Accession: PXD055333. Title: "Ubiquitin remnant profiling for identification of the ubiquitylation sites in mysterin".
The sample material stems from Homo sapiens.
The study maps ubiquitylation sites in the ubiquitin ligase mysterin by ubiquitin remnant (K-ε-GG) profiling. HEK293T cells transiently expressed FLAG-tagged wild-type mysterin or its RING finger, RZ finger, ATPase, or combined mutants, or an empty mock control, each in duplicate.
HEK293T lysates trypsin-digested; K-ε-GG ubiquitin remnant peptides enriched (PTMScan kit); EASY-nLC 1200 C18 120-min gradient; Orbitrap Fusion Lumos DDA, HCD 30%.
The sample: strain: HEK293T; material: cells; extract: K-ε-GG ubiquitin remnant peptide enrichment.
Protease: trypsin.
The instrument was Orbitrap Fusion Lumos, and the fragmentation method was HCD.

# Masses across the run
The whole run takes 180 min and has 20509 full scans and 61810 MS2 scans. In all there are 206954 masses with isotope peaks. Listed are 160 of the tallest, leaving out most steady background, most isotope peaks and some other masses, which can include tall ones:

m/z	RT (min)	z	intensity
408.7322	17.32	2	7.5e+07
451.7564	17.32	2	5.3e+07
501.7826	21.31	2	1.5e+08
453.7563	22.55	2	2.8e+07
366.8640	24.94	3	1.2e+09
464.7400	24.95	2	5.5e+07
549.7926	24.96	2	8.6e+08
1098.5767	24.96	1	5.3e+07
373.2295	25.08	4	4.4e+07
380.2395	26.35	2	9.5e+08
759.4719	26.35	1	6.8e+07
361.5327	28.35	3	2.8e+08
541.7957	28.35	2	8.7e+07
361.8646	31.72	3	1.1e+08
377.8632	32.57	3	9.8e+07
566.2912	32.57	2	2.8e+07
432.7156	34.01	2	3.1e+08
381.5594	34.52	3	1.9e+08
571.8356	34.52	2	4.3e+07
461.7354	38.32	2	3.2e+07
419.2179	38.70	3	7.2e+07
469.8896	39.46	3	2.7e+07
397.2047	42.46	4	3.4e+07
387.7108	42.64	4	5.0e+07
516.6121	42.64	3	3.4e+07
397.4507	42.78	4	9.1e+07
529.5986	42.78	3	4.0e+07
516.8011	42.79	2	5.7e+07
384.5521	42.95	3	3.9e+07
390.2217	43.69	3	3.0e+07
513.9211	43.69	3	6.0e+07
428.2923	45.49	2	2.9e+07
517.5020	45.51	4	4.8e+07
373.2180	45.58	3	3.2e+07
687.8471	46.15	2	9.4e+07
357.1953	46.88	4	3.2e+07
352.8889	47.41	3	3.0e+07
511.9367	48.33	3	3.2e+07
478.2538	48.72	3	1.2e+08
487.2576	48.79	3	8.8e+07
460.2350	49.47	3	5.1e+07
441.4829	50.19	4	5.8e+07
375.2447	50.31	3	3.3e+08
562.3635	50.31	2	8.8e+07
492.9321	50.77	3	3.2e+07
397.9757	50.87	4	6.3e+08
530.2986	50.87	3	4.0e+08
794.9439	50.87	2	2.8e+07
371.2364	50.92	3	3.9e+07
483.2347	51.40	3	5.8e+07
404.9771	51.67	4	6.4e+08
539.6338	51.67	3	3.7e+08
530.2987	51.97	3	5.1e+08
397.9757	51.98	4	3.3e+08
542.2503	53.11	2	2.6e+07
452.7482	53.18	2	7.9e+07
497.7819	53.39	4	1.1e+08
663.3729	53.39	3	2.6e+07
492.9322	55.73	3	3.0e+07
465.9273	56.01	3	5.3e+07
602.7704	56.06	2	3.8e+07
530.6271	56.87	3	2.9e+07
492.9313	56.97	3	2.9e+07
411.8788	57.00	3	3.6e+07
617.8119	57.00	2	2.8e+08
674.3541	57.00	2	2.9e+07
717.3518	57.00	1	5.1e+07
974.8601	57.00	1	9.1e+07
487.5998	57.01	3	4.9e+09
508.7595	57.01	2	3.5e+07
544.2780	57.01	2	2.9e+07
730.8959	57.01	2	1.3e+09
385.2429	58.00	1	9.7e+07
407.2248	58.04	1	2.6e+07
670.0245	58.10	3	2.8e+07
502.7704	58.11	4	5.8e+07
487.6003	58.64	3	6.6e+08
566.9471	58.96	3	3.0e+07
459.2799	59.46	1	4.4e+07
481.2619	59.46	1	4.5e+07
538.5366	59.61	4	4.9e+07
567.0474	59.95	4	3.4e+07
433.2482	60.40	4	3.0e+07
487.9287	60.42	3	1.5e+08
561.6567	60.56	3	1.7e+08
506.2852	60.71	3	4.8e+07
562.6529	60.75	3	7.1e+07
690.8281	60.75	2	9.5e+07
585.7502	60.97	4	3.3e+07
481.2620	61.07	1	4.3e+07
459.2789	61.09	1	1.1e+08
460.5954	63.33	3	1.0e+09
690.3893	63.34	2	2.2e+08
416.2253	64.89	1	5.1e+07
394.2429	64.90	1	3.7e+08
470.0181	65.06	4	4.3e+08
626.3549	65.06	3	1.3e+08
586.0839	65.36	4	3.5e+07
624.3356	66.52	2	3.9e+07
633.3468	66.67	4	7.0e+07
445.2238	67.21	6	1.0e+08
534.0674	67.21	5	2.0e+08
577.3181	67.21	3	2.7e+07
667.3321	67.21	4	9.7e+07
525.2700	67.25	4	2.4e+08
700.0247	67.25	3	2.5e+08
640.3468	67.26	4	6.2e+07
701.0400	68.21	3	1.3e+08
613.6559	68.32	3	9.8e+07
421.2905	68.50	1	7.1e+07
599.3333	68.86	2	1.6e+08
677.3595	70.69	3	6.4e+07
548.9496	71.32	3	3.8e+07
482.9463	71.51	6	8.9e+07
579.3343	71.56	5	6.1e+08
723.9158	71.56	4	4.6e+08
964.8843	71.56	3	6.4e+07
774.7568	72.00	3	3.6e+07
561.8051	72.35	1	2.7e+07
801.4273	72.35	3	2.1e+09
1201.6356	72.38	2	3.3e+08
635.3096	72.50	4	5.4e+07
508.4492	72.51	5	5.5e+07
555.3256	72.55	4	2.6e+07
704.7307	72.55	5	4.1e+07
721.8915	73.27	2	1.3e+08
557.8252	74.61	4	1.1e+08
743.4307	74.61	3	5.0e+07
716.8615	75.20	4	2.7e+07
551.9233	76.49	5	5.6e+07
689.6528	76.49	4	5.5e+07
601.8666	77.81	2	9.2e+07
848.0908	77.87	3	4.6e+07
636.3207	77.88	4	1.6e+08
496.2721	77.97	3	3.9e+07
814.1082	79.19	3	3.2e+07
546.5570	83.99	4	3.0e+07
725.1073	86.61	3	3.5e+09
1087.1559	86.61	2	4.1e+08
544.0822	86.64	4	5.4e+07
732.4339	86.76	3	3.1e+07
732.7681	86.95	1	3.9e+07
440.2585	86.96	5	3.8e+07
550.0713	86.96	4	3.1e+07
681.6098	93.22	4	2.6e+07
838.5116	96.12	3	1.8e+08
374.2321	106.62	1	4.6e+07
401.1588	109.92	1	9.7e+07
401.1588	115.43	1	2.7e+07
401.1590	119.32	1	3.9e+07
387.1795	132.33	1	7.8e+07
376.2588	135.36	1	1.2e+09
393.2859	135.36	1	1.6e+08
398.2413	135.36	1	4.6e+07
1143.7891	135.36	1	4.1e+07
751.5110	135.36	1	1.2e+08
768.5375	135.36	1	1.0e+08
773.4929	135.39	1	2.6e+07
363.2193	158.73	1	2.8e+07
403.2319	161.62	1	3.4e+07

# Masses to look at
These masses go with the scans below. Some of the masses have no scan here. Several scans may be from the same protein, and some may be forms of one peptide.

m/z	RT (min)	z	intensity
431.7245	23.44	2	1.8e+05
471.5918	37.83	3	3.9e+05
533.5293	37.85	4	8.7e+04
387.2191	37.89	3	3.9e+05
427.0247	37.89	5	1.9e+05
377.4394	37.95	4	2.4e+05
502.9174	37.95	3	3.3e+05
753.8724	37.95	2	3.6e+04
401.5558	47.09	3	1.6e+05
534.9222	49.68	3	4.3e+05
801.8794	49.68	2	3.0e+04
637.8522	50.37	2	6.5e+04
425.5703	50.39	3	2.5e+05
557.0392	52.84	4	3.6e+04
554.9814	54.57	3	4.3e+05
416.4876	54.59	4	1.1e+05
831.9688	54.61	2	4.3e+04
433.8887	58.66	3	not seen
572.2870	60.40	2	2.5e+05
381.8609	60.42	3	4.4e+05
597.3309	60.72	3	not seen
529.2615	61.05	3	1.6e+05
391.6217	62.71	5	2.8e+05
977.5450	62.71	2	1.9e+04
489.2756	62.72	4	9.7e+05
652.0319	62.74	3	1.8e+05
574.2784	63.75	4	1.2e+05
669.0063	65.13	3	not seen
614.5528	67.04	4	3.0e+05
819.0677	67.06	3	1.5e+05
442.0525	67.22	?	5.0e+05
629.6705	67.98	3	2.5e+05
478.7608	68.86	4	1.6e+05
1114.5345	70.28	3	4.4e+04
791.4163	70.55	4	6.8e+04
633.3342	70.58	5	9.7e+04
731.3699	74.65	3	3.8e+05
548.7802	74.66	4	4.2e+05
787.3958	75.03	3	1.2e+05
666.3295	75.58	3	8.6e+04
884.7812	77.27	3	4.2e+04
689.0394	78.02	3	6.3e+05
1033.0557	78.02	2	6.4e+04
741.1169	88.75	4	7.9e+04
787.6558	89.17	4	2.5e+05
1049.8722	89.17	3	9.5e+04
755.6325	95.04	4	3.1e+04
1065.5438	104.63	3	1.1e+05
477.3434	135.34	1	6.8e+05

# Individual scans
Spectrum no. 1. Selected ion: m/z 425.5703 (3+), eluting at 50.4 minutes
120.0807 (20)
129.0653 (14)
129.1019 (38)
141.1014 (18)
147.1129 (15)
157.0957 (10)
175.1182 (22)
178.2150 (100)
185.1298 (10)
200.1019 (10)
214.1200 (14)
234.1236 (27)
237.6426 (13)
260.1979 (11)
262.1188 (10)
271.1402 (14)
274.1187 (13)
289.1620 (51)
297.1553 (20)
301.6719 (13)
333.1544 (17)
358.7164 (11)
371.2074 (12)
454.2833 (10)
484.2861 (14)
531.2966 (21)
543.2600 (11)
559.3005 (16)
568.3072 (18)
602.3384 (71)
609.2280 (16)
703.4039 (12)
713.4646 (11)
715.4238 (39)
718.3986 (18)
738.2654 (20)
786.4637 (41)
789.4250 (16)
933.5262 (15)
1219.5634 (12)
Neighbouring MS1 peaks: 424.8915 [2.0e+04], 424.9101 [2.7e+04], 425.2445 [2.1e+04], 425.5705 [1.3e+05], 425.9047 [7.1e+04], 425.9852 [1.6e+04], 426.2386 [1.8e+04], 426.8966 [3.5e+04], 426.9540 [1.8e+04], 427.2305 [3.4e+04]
What each peak is:
ion	m/z
y1 +R	175.1182
y3 +GG	289.1620
y4 +K(gg)	531.2966
y5 +A	602.3384
y5^2	301.6719
y6 +I	715.4238
y7 +A	786.4637
y8 +F	933.5262
b2 +AG	129.0653
b6-NH3	543.2600
GVN internal	271.1402
NFA internal	333.1544
IAK(gg)G internal	484.2861
immonium F	120.0807
Call: AGVNFAIAK(gg)GGR
Confidence: 99%

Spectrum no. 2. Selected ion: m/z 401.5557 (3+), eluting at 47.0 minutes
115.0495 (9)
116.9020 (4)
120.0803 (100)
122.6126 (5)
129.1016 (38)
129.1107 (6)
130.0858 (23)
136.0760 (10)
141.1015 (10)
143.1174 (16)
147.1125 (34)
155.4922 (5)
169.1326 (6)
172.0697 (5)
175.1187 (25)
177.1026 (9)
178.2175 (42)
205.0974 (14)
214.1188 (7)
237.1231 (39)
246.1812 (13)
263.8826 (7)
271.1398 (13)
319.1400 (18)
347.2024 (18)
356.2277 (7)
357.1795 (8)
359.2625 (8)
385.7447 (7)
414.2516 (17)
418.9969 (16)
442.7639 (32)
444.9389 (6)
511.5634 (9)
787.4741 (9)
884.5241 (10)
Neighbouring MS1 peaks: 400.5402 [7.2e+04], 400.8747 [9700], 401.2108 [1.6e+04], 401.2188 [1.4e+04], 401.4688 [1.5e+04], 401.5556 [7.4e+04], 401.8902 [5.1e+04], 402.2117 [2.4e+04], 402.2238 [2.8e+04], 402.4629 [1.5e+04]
What each peak is:
ion	m/z
y1 +K	147.1125
y2 +V	246.1812
y3 +L	359.2625
y6 +GEK(gg)	787.4741
y7 +P	884.5241
y7^2	442.7639
b2 +FG	205.0974
b3 +N	319.1400
y1-H2O	129.1016
y1-NH3	130.0858
a2	177.1026
K(gg)L internal	356.2277
immonium F	120.0803
Call: FGNPGEK(gg)LVK
Confidence: 99%

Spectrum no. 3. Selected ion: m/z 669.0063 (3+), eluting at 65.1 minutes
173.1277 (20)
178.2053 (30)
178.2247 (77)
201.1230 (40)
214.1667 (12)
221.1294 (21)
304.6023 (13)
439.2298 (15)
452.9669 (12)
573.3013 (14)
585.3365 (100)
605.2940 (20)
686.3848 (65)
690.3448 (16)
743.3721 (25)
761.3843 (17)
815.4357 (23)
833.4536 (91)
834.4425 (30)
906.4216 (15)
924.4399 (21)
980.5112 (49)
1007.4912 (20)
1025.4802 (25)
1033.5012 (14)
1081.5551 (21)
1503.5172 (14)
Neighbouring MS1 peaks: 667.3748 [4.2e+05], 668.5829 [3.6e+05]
What each peak is:
ion	m/z
y5	585.3365
y6 +T	686.3848
y7 +F	833.4536
y8 +F	980.5112
y9 +T	1081.5551
b6	690.3448
b7 +A	761.3843
b8 +Y	924.4399
b9 +T	1025.4802
y7-H2O	815.4357
b7-H2O	743.3721
b8-H2O	906.4216
b9-H2O	1007.4912
PNNI internal	439.2298
Call: STK(gg)TGTAYTFFTPNNIK
Confidence: 90%

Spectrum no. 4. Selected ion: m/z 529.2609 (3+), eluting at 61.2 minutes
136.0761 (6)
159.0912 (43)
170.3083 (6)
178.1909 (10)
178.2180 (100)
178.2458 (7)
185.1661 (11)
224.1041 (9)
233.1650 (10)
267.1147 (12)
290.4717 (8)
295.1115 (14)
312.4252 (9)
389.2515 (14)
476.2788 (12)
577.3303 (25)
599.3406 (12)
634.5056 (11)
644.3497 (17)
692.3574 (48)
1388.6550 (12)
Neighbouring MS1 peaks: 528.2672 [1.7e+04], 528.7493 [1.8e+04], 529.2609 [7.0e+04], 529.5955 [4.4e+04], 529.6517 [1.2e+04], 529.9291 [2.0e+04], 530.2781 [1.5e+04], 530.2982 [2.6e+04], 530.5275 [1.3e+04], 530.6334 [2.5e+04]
What each peak is:
ion	m/z
y2 +K(gg)K	389.2515
y3 +S	476.2788
y4 +T	577.3303
y5 +D	692.3574
b2 +M(ox)F	295.1115
a2	267.1147
immonium W	159.0912
Call: M(ox)FVGGLSWDTSK(gg)K
Confidence: 80%
Could also be: M(ox)FVGGLSWDTSKK(gg) (confidence 10%)
The peaks do not settle the modification site.

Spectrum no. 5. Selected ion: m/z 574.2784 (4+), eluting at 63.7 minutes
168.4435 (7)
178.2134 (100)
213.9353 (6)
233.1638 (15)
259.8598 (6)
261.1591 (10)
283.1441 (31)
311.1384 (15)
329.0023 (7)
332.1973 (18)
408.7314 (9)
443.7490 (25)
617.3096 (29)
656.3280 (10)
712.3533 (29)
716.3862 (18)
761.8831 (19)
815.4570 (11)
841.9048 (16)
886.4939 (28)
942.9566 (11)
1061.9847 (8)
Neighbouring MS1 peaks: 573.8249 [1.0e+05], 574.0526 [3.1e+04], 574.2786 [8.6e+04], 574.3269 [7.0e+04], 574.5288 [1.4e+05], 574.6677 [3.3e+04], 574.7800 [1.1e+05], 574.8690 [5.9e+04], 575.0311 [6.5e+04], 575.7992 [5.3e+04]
What each peak is:
ion	m/z
y11^2	712.3533
y12^2 +V	761.8831
y13^2 +C(cam)	841.9048
y15^2 +TT	942.9566
b2 +FY	311.1384
a2	283.1441
Call: FYVTTC(cam)VGK(gg)SFHTYDVQK
Confidence: 80%
Could also be: FYVTTC(cam)VGKSFHTYDVQK(gg) (confidence 10%)
The peaks do not settle the modification site.

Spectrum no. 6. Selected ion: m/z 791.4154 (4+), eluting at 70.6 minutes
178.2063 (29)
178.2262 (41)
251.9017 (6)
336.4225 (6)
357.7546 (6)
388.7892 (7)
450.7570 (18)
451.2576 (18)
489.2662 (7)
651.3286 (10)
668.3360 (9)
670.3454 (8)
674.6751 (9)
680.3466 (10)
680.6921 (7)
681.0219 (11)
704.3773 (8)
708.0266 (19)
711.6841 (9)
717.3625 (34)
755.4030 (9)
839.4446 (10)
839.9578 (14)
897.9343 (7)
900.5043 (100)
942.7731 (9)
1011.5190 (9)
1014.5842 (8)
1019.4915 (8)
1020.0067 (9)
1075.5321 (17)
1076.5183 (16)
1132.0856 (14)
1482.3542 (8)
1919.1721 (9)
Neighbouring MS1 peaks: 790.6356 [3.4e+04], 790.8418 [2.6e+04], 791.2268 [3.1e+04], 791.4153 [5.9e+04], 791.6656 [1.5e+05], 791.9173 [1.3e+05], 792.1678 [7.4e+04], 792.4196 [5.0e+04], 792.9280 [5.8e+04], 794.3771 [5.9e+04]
What each peak is:
ion	m/z
y6	704.3773
y8 +PV	900.5043
y8^2	450.7570
b18^2	1011.5190
b18^3	674.6751
b19^2 +Q	1075.5321
b19^3	717.3625
b20^2 +I	1132.0856
y8^2+i	451.2576
Call: LNNK(gg)SVILEGDREHSSGAQIPVDLSELK
Confidence: 60%

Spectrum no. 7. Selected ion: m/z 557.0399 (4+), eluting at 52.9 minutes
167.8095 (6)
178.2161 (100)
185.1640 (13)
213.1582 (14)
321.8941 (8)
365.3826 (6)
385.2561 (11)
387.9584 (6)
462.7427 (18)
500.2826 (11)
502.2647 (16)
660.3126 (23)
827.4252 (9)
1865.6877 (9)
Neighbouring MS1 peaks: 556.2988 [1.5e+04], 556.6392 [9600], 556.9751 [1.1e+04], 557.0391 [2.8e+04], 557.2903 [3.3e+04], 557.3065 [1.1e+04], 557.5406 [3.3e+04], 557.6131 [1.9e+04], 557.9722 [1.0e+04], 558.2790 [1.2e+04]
What each peak is:
ion	m/z
y3 +LPR	385.2561
y4 +D	500.2826
y5 +C(cam)	660.3126
b2 +VL	213.1582
a2	185.1640
Call: VLEPVRPK(gg)EASSSAC(cam)DLPR
Confidence: 60%

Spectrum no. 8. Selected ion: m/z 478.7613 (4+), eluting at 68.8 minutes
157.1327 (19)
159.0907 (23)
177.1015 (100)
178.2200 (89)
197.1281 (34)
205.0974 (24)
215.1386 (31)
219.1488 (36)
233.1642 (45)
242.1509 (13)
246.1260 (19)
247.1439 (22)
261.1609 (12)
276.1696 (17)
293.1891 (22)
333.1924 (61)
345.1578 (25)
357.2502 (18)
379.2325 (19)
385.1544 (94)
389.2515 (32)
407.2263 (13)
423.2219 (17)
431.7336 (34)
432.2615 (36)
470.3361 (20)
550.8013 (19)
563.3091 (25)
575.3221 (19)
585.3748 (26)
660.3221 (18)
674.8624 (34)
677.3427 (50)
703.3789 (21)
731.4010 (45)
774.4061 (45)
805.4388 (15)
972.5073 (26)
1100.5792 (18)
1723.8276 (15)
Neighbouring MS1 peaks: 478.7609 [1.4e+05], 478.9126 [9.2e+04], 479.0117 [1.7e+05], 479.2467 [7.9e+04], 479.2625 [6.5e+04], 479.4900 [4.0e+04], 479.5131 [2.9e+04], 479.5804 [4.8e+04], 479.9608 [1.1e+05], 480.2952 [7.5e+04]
What each peak is:
ion	m/z
y2 +K(gg)K	389.2515
y4 +PV	585.3748
y4^2	293.1891
y7 +EEE	972.5073
y8 +K	1100.5792
y8^2	550.8013
y10^2 +TF	674.8624
y11^2 +I	731.4010
b2 +GF	205.0974
a2	177.1015
a3	276.1696
Call: GFVFITFKEEEPVK(gg)K
Confidence: 85%
Could also be: GFVFITFKEEEPVKK(gg) (confidence 10%)
The peaks do not settle the modification site.

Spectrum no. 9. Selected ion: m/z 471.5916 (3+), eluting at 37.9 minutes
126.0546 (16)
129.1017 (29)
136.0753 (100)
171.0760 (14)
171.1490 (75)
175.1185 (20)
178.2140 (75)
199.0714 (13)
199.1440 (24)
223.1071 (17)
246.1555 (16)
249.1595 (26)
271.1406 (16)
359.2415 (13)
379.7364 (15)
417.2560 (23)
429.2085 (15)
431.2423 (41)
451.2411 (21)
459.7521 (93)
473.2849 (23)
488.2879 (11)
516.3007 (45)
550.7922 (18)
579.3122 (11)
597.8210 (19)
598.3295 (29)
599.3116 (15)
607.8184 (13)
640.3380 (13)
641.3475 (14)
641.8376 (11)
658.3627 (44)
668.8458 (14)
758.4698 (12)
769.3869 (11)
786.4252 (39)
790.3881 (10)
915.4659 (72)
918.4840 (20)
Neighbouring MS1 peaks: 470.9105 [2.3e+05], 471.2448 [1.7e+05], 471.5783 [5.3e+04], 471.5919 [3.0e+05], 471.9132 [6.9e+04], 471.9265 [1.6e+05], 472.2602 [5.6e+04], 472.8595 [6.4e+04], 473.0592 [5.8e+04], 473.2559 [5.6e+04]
What each peak is:
ion	m/z
y1 +R	175.1185
y2 +A	246.1555
y3 +L	359.2415
y4 +N	473.2849
y6 +GQ	658.3627
y7 +Q	786.4252
y8 +E	915.4659
y9^2 +K(gg)	579.3122
y10^2 +G	607.8184
b2 +VV	199.1440
y6-NH3	641.3475
y7-NH3	769.3869
y10-NH3^2	599.3116
a2	171.1490
GK(gg)E internal	429.2085
Call: VVGK(gg)EQGQNLAR
Confidence: 99%

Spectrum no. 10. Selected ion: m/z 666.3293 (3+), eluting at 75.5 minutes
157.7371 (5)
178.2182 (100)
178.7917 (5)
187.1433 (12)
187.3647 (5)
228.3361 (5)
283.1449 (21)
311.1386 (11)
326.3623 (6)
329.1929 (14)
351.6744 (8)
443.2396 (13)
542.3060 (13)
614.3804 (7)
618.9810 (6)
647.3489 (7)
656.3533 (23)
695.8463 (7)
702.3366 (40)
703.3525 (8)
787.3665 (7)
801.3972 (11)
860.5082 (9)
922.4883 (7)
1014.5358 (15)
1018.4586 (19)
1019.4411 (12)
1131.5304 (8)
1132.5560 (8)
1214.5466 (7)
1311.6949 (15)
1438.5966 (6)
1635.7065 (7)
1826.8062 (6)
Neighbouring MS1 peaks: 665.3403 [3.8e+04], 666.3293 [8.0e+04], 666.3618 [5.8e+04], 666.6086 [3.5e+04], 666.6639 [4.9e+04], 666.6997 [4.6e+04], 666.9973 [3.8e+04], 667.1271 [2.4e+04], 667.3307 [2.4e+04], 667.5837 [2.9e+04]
What each peak is:
ion	m/z
y3 +PGR	329.1929
y4 +N	443.2396
y5 +V	542.3060
y6 +C(cam)	702.3366
y6^2	351.6744
y7 +V	801.3972
y9 +GC(cam)	1018.4586
y10 +L	1131.5304
b2 +YF	311.1386
a2	283.1449
Call: YFVK(gg)DVLGC(cam)VC(cam)VNPGR
Confidence: 99%

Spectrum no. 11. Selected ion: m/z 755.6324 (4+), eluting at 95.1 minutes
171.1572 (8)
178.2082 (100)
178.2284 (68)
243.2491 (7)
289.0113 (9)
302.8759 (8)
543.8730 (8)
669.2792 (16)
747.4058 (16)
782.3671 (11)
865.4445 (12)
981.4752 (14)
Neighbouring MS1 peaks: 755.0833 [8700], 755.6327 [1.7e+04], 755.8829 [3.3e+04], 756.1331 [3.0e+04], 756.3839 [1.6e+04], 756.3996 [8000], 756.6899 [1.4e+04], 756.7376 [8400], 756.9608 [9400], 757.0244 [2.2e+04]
What each peak is:
ion	m/z
y5	669.2792
y6 +I	782.3671
b7	747.4058
Call: SALTVQFVQGIFVEK(gg)YDPTIEDSYR
Confidence: 60%

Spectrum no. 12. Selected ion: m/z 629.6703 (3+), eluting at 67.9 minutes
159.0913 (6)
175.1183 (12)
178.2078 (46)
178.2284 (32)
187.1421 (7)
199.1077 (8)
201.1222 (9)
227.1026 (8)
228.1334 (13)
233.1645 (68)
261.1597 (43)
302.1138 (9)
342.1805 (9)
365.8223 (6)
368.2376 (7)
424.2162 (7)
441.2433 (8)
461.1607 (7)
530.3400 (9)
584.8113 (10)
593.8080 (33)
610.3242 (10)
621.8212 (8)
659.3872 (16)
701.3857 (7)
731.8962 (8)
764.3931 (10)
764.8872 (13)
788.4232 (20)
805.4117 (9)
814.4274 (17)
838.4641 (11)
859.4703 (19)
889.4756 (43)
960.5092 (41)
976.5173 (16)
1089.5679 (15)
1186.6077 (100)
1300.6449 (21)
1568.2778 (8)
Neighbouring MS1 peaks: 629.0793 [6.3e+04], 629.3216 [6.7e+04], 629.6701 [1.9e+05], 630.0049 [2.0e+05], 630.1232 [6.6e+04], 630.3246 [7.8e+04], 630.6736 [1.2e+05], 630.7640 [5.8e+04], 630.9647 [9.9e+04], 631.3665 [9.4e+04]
What each peak is:
ion	m/z
y1 +R	175.1183
y3 +K(gg)I	530.3400
y4 +E	659.3872
y5 +E	788.4232
y6 +T	889.4756
y7 +A	960.5092
y8 +E	1089.5679
y9 +P	1186.6077
y9^2	593.8080
y10 +N	1300.6449
y13^2 +GGL	764.3931
b2 +IF	261.1597
y9-H2O^2	584.8113
y14-NH3^2	805.4117
a2	233.1645
PE-CO internal	199.1077
PE internal	227.1026
LN internal	228.1334
Call: IFVGGLNPEATEEK(gg)IR
Confidence: 99%

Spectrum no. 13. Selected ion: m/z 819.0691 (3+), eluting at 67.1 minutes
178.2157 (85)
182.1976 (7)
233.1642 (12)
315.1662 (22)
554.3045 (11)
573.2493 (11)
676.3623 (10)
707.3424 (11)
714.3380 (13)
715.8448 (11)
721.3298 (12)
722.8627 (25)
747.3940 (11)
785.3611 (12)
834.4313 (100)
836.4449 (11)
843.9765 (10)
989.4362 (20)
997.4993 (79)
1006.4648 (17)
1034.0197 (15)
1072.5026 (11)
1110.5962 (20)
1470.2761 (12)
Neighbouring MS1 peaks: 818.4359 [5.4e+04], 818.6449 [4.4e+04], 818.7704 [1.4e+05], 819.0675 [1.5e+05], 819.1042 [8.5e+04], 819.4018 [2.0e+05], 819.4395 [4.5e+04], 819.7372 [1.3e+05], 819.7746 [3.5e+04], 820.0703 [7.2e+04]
What each peak is:
ion	m/z
y6	676.3623
y8 +GT	834.4313
y9 +Y	997.4993
b8	989.4362
a2	233.1642
Call: FIEHGEFEK(gg)NLYGTSIDSVR
Confidence: 90%

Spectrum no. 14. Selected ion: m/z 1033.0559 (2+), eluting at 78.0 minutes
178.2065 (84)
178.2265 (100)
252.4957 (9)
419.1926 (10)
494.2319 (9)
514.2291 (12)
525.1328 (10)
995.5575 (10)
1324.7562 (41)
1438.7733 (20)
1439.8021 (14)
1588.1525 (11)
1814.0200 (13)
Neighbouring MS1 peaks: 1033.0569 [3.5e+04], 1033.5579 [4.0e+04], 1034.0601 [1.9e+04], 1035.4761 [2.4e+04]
What each peak is:
ion	m/z
y3 +EDR	419.1926
y10	1324.7562
y11 +N	1438.7733
b5	514.2291
Call: EANQAINPK(gg)LLQLVEDR
Confidence: 90%

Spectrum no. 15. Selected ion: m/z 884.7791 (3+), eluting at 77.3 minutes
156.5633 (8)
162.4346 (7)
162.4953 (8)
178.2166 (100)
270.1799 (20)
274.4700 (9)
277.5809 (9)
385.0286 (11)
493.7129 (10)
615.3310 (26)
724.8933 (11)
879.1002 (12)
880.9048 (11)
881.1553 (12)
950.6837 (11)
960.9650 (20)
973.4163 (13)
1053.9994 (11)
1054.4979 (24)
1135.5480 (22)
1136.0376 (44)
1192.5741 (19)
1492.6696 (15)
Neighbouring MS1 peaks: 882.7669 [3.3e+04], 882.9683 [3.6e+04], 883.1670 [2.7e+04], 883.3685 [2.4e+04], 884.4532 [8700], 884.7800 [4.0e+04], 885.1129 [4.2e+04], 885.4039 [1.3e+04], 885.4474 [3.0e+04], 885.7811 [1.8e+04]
What each peak is:
ion	m/z
y5	615.3310
y15^2	960.9650
y16^2 +W	1053.9994
y17^2 +Y	1135.5480
b3 +LGV	270.1799
parent-NH3^3	879.1002
y16^2+i	1054.4979
Call: LGVLYWK(gg)LDADKYENDPELEK
Confidence: 65%
Could also be: LGVLYWKLDADK(gg)YENDPELEK (confidence 25%)
The peaks do not settle the modification site.

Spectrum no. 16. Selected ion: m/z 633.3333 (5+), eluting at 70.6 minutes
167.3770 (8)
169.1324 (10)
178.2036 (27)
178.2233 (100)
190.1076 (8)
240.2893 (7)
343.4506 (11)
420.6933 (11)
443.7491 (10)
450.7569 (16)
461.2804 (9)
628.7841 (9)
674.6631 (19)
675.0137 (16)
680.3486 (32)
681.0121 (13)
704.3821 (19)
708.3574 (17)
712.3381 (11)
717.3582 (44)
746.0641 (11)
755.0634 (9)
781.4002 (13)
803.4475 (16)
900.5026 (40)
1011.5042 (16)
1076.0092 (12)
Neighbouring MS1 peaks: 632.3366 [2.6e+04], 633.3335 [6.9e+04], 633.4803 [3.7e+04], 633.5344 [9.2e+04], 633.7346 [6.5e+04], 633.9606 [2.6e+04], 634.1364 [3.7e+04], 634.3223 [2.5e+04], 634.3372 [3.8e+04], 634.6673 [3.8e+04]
What each peak is:
ion	m/z
y6	704.3821
y7 +V	803.4475
y8 +P	900.5026
y8^2	450.7569
b18^2	1011.5042
b18^3	674.6631
b19^3 +Q	717.3582
b20^3 +I	755.0634
Call: LNNK(gg)SVILEGDREHSSGAQIPVDLSELK
Confidence: 60%

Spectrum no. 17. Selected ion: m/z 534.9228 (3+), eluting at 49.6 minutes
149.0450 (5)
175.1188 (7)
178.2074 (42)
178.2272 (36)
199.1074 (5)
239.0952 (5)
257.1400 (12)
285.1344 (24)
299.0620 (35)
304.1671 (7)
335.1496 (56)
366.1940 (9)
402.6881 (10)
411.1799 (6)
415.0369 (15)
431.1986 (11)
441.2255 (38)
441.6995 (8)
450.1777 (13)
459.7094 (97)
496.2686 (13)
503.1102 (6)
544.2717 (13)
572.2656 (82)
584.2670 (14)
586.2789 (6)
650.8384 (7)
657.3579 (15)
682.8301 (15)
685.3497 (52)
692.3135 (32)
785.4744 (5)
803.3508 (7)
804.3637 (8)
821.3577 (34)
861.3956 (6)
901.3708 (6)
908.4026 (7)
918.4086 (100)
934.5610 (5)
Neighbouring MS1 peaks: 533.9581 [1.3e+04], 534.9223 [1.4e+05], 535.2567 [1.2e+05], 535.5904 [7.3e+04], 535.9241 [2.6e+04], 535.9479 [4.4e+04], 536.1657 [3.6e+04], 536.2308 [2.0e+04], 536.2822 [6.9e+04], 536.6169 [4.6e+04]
What each peak is:
ion	m/z
y1 +R	175.1188
y2 +C(cam)	335.1496
y3 +D	450.1777
y4 +K(gg)	692.3135
y5 +E	821.3577
y5^2	411.1799
y6 +P	918.4086
y6^2	459.7094
b2 +HF	285.1344
b4 +VG	441.2255
b5 +M	572.2656
b6 +L	685.3497
y5-H2O	803.3508
b3-H2O	366.1940
a2	257.1400
a5	544.2717
a6	657.3579
FVG internal	304.1671
PEK(gg)D internal	584.2670
Call: HFVGMLPEK(gg)DC(cam)R
Confidence: 99%

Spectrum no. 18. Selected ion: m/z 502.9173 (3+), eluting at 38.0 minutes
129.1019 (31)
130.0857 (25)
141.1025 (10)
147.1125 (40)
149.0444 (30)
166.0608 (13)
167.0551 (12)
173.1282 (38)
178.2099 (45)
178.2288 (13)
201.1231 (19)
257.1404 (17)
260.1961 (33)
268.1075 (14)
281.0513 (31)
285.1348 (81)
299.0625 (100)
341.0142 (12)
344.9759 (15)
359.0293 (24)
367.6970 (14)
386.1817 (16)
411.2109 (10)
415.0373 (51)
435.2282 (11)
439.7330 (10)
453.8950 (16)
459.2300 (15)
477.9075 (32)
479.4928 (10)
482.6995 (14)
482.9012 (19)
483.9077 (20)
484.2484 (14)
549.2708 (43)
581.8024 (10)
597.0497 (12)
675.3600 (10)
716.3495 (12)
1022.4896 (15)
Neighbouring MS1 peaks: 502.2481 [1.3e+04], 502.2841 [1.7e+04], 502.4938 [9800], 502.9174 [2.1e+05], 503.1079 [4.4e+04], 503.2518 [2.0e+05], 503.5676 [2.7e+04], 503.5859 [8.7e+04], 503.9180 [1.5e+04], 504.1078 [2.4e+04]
What each peak is:
ion	m/z
y1 +K	147.1125
y2 +I	260.1961
y4 +C(cam)E	549.2708
y8	1022.4896
y11^3 +HTV	453.8950
b2 +FH	285.1348
b3 +T	386.1817
y1-H2O	129.1019
y1-NH3	130.0857
y7-H2O^2	459.2300
a2	257.1404
Call: FHTVSGSK(gg)C(cam)EIK
Confidence: 99%

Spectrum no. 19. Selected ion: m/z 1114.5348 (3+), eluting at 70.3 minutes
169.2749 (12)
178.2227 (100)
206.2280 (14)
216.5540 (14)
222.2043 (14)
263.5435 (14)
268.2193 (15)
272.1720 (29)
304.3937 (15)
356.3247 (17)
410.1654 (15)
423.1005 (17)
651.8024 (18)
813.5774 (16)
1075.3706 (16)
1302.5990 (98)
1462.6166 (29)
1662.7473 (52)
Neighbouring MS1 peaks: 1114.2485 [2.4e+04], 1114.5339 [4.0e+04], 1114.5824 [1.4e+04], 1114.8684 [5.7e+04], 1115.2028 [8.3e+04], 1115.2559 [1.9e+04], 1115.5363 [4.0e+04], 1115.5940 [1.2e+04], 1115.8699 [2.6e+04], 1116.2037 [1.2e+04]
What each peak is:
ion	m/z
y2 +PR	272.1720
y11	1302.5990
y11^2	651.8024
y12 +C(cam)	1462.6166
y14 +SL	1662.7473
Call: QNQLK(gg)DQQQQQVVSLC(cam)PDDTEC(cam)LTVPR
Confidence: 60%

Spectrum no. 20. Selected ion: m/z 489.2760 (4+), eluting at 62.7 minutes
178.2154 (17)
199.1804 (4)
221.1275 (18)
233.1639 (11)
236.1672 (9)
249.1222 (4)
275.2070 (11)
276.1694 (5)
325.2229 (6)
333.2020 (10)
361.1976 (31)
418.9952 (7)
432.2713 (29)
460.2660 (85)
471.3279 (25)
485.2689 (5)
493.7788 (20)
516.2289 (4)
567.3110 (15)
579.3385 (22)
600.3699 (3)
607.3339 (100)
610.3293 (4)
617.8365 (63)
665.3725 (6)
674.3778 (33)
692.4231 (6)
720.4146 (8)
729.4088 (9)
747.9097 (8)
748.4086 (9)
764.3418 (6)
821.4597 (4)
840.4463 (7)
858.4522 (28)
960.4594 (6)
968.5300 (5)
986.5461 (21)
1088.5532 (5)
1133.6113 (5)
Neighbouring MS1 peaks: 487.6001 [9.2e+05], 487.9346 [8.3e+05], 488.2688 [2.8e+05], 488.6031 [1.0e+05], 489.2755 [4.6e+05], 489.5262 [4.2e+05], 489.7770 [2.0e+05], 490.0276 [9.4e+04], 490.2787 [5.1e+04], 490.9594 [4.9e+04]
What each peak is:
ion	m/z
y2 +KK	275.2070
y4 +PV	471.3279
y4^2	236.1672
y5 +E	600.3699
y6 +E	729.4088
y7 +E	858.4522
y8 +K	986.5461
y8^2	493.7788
y9 +F	1133.6113
y9^2	567.3110
y10^2 +T	617.8365
y11^2 +I	674.3778
y12^2 +F	747.9097
b3 +RGF	361.1976
b4 +V	460.2660
b5 +F	607.3339
b6 +I	720.4146
b7 +T	821.4597
b8 +F	968.5300
b14^2	840.4463
y8-NH3^2	485.2689
y11-H2O^2	665.3725
a3	333.2020
a4	432.2713
a5	579.3385
a6	692.4231
TF-CO internal	221.1275
TF internal	249.1222
FK internal	276.1694
PVK internal	325.2229
KEEE internal	516.2289
y12^2+i	748.4086
Call: RGFVFITFKEEEPVKK
Confidence: 99%

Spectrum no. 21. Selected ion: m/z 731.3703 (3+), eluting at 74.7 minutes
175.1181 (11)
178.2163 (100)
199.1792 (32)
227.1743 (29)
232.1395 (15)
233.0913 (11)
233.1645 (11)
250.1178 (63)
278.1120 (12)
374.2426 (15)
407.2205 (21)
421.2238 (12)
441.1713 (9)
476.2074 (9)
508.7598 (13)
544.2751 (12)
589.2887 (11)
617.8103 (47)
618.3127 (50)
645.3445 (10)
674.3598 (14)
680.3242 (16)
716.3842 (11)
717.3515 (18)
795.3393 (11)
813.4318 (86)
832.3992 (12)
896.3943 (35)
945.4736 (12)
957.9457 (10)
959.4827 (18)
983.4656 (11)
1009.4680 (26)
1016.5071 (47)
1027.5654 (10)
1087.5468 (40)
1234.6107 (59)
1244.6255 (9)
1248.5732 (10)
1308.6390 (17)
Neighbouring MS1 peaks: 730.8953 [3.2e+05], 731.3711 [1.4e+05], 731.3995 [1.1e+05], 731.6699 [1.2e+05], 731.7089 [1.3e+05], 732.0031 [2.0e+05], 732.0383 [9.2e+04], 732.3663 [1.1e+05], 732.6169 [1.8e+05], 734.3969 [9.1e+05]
What each peak is:
ion	m/z
y1 +R	175.1181
y5	645.3445
y6 +A	716.3842
y7 +P	813.4318
y7^2	407.2205
y9 +TL	1027.5654
b10-H2O	1248.5732
a2	233.1645
Call: IFMEK(gg)GDMVTLPAGIYHR
Confidence: 90%

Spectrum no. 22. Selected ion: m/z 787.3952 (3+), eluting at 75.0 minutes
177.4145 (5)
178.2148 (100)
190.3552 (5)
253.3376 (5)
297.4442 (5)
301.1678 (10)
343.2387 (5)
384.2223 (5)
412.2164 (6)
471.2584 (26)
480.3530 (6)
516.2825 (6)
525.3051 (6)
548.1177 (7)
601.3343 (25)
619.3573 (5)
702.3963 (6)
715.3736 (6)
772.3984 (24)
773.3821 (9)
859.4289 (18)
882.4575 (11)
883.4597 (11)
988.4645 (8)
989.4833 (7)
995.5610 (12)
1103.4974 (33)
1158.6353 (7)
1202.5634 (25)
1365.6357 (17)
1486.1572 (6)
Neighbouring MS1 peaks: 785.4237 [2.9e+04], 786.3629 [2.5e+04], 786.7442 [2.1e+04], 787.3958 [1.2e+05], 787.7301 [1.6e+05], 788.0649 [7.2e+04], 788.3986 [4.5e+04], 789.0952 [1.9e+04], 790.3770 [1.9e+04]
What each peak is:
ion	m/z
y5	601.3343
y5^2	301.1678
y6 +N	715.3736
y7 +G	772.3984
y8 +S	859.4289
y9 +E	988.4645
y10 +D	1103.4974
y11 +V	1202.5634
y12 +Y	1365.6357
b3 +DLK(gg)	471.2584
b7	882.4575
b8 +L	995.5610
b9 +Y	1158.6353
PSNIL internal	525.3051
b7+i	883.4597
Call: DLK(gg)PSNILYVDESGNPESIR
Confidence: 99%

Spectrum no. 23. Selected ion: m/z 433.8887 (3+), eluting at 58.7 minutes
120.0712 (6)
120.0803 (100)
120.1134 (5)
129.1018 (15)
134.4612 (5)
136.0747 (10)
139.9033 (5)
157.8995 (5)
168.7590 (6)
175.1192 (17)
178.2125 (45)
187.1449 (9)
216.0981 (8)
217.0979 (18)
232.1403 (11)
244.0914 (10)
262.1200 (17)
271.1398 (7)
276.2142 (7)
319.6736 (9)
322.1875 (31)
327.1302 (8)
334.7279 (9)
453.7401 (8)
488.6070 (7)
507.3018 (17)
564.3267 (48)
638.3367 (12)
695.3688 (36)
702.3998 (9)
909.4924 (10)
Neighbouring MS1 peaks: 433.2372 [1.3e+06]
What each peak is:
ion	m/z
y1 +R	175.1192
y2 +F	322.1875
y3 +K(gg)	564.3267
y4 +M	695.3688
y6 +TL	909.4924
b2 +FN	262.1200
NE-CO internal	216.0981
NE internal	244.0914
immonium F	120.0803
Call: FNETLMK(gg)FR
Confidence: 99%

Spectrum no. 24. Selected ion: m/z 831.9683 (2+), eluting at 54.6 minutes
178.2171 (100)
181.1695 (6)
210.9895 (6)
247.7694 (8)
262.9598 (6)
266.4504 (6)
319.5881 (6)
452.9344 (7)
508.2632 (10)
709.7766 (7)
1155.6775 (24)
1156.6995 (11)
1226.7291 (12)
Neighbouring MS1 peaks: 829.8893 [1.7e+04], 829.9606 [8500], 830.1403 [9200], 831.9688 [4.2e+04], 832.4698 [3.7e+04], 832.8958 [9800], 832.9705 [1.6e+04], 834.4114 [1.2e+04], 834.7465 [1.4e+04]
What each peak is:
ion	m/z
y11	1155.6775
y12 +A	1226.7291
b4	508.2632
Call: HGK(gg)APILIATDVASR
Confidence: 60%

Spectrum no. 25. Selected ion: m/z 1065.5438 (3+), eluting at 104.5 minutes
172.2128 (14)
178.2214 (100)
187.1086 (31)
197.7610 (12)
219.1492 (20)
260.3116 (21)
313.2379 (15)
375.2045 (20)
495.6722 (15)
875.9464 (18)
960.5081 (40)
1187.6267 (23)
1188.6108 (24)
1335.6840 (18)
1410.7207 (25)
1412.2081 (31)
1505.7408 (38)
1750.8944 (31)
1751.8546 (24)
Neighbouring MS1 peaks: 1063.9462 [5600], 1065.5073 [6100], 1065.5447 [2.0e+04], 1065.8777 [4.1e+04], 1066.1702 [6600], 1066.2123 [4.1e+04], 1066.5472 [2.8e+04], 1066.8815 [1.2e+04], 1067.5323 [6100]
What each peak is:
ion	m/z
y7	960.5081
y9 +NL	1187.6267
y14	1750.8944
y14^2	875.9464
y24^2	1410.7207
b3 +VFQ	375.2045
a2	219.1492
Call: VFQPSPLASQFELPGDFFNLTAEEIK(gg)R
Confidence: 60%

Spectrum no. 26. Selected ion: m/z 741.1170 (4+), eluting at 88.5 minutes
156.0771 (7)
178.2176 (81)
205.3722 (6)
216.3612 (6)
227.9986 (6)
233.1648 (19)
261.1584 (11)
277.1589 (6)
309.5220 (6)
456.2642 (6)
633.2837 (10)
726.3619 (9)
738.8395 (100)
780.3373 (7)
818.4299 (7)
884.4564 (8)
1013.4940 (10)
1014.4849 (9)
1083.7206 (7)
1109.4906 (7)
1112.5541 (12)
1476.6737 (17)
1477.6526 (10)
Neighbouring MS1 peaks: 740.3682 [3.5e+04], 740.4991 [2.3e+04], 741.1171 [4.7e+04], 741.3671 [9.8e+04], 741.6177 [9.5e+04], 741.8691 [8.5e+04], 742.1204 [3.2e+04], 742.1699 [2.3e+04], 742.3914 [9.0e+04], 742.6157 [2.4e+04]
What each peak is:
ion	m/z
y1 +H	156.0771
y5	633.2837
y6 +F	780.3373
y11	1476.6737
y11^2	738.8395
b2 +IF	261.1584
a2	233.1648
Call: IFPGDTILETGEVIPPMK(gg)EFPDQHH
Confidence: 60%

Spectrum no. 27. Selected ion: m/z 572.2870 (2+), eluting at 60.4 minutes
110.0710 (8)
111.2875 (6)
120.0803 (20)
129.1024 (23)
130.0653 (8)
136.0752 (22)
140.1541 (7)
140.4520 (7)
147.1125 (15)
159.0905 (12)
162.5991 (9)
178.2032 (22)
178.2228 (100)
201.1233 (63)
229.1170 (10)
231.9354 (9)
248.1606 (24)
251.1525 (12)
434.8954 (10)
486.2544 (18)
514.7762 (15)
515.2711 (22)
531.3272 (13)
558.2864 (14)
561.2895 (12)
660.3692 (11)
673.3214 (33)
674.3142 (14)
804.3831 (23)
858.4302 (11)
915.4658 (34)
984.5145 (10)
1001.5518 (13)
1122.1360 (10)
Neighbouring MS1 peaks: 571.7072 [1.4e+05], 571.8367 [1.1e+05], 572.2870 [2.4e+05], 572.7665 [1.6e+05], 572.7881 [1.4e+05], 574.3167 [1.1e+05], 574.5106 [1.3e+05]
What each peak is:
ion	m/z
y1 +K	147.1125
y2 +T	248.1606
y4 +YF	558.2864
y5 +D	673.3214
y6 +K(gg)	915.4658
y7^2 +L	514.7762
b2 +DL	229.1170
y1-H2O	129.1024
a2	201.1233
immonium F	120.0803
immonium Y	136.0752
Call: DLK(gg)DYFTK
Confidence: 99%

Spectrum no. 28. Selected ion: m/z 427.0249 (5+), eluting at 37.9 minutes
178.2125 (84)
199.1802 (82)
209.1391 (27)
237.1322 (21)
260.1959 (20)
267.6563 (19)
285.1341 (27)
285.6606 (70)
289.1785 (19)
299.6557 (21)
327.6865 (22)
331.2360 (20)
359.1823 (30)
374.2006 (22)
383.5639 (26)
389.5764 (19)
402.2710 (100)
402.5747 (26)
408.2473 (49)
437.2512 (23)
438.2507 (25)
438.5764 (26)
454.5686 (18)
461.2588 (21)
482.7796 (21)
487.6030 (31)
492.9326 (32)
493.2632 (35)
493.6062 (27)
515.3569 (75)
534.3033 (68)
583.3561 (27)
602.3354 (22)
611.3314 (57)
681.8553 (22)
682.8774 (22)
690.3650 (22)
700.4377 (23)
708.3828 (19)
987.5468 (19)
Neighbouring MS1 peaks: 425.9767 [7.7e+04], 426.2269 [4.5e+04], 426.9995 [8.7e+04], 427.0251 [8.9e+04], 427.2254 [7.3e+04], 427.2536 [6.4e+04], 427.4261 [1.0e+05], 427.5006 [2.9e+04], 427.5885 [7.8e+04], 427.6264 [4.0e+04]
What each peak is:
ion	m/z
y3 +YVR	437.2512
y4 +P	534.3033
y4^2	267.6563
y8	987.5468
y10^2 +PH	611.3314
y12^2 +GT	690.3650
y13^3 +P	492.9326
b2 +HF	285.1341
y12-NH3^2	681.8553
y13^3+i	493.2632
Call: HFGK(gg)APGTPHSHTKPYVR
Confidence: 90%

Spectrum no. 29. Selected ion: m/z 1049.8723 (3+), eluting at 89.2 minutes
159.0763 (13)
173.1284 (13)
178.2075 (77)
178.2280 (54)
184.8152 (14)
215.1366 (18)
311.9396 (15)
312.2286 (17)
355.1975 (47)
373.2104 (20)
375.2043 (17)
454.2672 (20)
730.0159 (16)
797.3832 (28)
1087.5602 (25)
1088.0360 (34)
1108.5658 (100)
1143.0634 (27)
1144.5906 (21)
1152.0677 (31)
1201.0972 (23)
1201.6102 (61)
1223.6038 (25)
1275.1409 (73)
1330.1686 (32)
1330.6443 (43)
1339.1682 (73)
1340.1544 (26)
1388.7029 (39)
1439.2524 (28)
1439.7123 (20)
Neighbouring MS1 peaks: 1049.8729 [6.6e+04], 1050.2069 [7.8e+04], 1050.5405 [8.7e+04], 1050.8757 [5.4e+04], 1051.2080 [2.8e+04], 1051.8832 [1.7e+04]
What each peak is:
ion	m/z
y6	797.3832
y9 +PTI	1108.5658
y10 +D	1223.6038
y17^2	1087.5602
y19^2 +VQ	1201.0972
b2 +SA	159.0763
b4 +LT	373.2104
y18-NH3^2	1143.0634
y21-NH3^2	1330.1686
b4-H2O	355.1975
b5-H2O	454.2672
VQF internal	375.2043
Call: SALTVQFVQGIFVEK(gg)YDPTIEDSYRK
Confidence: 90%

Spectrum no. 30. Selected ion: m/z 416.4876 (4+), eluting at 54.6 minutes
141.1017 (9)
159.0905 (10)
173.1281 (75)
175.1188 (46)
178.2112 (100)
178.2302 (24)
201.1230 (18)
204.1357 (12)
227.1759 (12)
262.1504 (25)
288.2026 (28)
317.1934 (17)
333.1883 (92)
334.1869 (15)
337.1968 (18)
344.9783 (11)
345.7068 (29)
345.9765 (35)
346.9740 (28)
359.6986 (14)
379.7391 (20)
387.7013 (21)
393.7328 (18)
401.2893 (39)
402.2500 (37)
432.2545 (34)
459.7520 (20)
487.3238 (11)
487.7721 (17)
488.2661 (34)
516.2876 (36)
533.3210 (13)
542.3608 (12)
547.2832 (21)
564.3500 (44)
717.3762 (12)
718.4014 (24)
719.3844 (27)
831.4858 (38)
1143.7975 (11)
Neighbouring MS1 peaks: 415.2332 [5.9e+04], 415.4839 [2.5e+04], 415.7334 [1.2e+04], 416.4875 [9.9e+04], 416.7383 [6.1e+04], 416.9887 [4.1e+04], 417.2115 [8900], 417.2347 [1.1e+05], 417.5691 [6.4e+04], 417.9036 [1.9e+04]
What each peak is:
ion	m/z
y1 +R	175.1188
y2 +S	262.1504
y3 +A	333.1883
y4 +V	432.2545
y5 +D	547.2832
b6	718.4014
b6^2	359.6986
b7 +L	831.4858
Call: HGK(gg)APILIATDVASR
Confidence: 99%

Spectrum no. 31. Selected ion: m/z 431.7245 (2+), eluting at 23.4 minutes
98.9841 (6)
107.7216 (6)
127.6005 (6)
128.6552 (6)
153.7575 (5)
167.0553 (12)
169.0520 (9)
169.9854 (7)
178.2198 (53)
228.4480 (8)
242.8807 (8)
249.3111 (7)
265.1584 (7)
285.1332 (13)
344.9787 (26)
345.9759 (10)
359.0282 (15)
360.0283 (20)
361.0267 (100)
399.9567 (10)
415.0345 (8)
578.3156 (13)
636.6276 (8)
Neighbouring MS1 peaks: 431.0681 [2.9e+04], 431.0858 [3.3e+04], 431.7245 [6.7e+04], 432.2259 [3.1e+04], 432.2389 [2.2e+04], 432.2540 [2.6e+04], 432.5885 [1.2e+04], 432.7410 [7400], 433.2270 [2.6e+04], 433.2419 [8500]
What each peak is:
ion	m/z
y6	578.3156
b2 +FH	285.1332
Call: FHTVSGSK
Confidence: 60%

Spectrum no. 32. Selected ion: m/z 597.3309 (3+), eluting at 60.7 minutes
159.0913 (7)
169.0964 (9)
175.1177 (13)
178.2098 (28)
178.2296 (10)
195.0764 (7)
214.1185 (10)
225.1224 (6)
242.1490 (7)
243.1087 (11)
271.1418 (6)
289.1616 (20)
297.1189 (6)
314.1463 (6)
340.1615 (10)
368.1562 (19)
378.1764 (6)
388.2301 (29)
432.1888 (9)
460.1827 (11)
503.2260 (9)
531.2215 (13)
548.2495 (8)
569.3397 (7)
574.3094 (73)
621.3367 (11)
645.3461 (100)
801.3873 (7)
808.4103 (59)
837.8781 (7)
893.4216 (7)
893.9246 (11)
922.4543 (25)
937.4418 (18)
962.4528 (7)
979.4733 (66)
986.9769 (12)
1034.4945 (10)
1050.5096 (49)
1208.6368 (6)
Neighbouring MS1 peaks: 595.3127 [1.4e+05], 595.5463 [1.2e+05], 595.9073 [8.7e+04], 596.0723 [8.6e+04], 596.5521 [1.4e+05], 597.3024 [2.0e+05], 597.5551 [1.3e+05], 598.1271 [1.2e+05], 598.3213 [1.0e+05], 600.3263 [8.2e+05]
What each peak is: no ion series assigned
Call: unknown

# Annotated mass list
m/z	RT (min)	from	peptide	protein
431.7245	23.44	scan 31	FHTVSGSK (uncertain)	HNRNPAB, if the peptide is right
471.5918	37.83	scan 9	VVGK(gg)EQGQNLAR	RAP1A (or a close relative)
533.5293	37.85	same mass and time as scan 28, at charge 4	HFGK(gg)APGTPHSHTKPYVR	RPL18
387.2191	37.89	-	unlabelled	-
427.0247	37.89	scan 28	HFGK(gg)APGTPHSHTKPYVR	RPL18
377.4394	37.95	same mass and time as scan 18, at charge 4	FHTVSGSK(gg)C(cam)EIK	HNRNPAB
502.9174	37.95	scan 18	FHTVSGSK(gg)C(cam)EIK	HNRNPAB
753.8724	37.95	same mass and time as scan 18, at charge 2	FHTVSGSK(gg)C(cam)EIK	HNRNPAB
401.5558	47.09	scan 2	FGNPGEK(gg)LVK	DDX5
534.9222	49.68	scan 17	HFVGMLPEK(gg)DC(cam)R	DSTN
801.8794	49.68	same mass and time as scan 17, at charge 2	HFVGMLPEK(gg)DC(cam)R	DSTN
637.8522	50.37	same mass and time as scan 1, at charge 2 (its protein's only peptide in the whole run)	AGVNFAIAK(gg)GGR	SMARCAL1 (rests on one peptide)
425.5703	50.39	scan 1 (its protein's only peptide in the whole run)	AGVNFAIAK(gg)GGR	SMARCAL1 (rests on one peptide)
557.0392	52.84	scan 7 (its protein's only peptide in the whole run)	VLEPVRPK(gg)EASSSAC(cam)DLPR (uncertain)	ADO, if the peptide is right (rests on one peptide)
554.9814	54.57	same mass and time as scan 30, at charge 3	HGK(gg)APILIATDVASR	DDX5
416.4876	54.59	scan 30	HGK(gg)APILIATDVASR	DDX5
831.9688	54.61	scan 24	HGK(gg)APILIATDVASR (uncertain)	DDX5, if the peptide is right
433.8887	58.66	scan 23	FNETLMK(gg)FR	WDR36
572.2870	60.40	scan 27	DLK(gg)DYFTK	HNRNPAB
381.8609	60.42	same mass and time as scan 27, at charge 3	DLK(gg)DYFTK	HNRNPAB
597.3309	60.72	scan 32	unlabelled	-
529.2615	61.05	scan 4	M(ox)FVGGLSWDTSK(gg)K (site uncertain)	HNRNPAB
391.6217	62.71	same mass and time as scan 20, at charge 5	RGFVFITFKEEEPVKK	HNRNPAB
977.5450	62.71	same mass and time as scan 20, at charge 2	RGFVFITFKEEEPVKK	HNRNPAB
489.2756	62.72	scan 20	RGFVFITFKEEEPVKK	HNRNPAB
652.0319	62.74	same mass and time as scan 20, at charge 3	RGFVFITFKEEEPVKK	HNRNPAB
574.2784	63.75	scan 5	FYVTTC(cam)VGK(gg)SFHTYDVQK (site uncertain)	WDR36
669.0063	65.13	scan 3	STK(gg)TGTAYTFFTPNNIK	DDX5
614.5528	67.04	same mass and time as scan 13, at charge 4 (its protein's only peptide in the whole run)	FIEHGEFEK(gg)NLYGTSIDSVR	PALS1 (rests on one peptide)
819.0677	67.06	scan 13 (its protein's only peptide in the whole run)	FIEHGEFEK(gg)NLYGTSIDSVR	PALS1 (rests on one peptide)
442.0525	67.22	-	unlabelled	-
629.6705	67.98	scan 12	IFVGGLNPEATEEK(gg)IR	a variant or close relative of HNRNPAB
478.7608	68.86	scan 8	GFVFITFKEEEPVK(gg)K (site uncertain)	HNRNPAB
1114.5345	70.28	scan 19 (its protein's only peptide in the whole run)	QNQLK(gg)DQQQQQVVSLC(cam)PDDTEC(cam)LTVPR (uncertain)	SMURF2, if the peptide is right (rests on one peptide)
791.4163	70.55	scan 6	LNNK(gg)SVILEGDREHSSGAQIPVDLSELK (uncertain)	POLA2, if the peptide is right
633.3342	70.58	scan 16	LNNK(gg)SVILEGDREHSSGAQIPVDLSELK (uncertain)	POLA2, if the peptide is right
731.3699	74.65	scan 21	IFMEK(gg)GDMVTLPAGIYHR	ADI1
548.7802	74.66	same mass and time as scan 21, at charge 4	IFMEK(gg)GDMVTLPAGIYHR	ADI1
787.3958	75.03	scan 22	DLK(gg)PSNILYVDESGNPESIR	RPS6KA3
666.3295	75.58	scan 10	YFVK(gg)DVLGC(cam)VC(cam)VNPGR	POLA2
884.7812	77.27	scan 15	LGVLYWK(gg)LDADKYENDPELEK (site uncertain)	ADI1
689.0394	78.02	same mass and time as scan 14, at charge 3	EANQAINPK(gg)LLQLVEDR	DDX5
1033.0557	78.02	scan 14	EANQAINPK(gg)LLQLVEDR	DDX5
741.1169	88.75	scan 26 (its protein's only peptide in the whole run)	IFPGDTILETGEVIPPMK(gg)EFPDQHH (uncertain)	NDUFB6, if the peptide is right (rests on one peptide)
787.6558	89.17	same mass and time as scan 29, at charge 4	SALTVQFVQGIFVEK(gg)YDPTIEDSYRK	RAP1A (or a close relative)
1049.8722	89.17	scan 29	SALTVQFVQGIFVEK(gg)YDPTIEDSYRK	RAP1A (or a close relative)
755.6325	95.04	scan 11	SALTVQFVQGIFVEK(gg)YDPTIEDSYR (uncertain)	RAP1A (or a close relative), if the peptide is right
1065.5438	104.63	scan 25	VFQPSPLASQFELPGDFFNLTAEEIK(gg)R (uncertain)	UBXN6, if the peptide is right
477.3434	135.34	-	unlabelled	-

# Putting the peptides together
- Scans 2, 3, 14 and 30: 4 peptides of Probable ATP-dependent RNA helicase DDX5 (DDX5, P17844). These scans cover residues 34-43, 389-403, 435-451 and 462-478 of its 614 residues. Scan 24 may belong here too.
- Scans 4, 8, 12, 18, 20 and 27: 6 peptides of Heterogeneous nuclear ribonucleoprotein A/B (HNRNPAB, Q99729) or of its close relatives. Scan 31 may belong here too.
- Scans 5 and 23: 2 peptides of WD repeat-containing protein 36 (WDR36, Q8NI36). These scans cover residues 40-57 and 222-230 of its 895 residues.
- Scans 9 and 29: 2 peptides of Ras-related protein Rap-1A (RAP1A, P62834). These scans cover residues 17-42 and 125-136 of its 184 residues. Each could also come from a close relative. Scan 11 may belong here too.
- Scans 15 and 21: 2 peptides of Acireductone dioxygenase (ADI1, Q9BV57). These scans cover residues 34-54 and 117-134 of its 179 residues.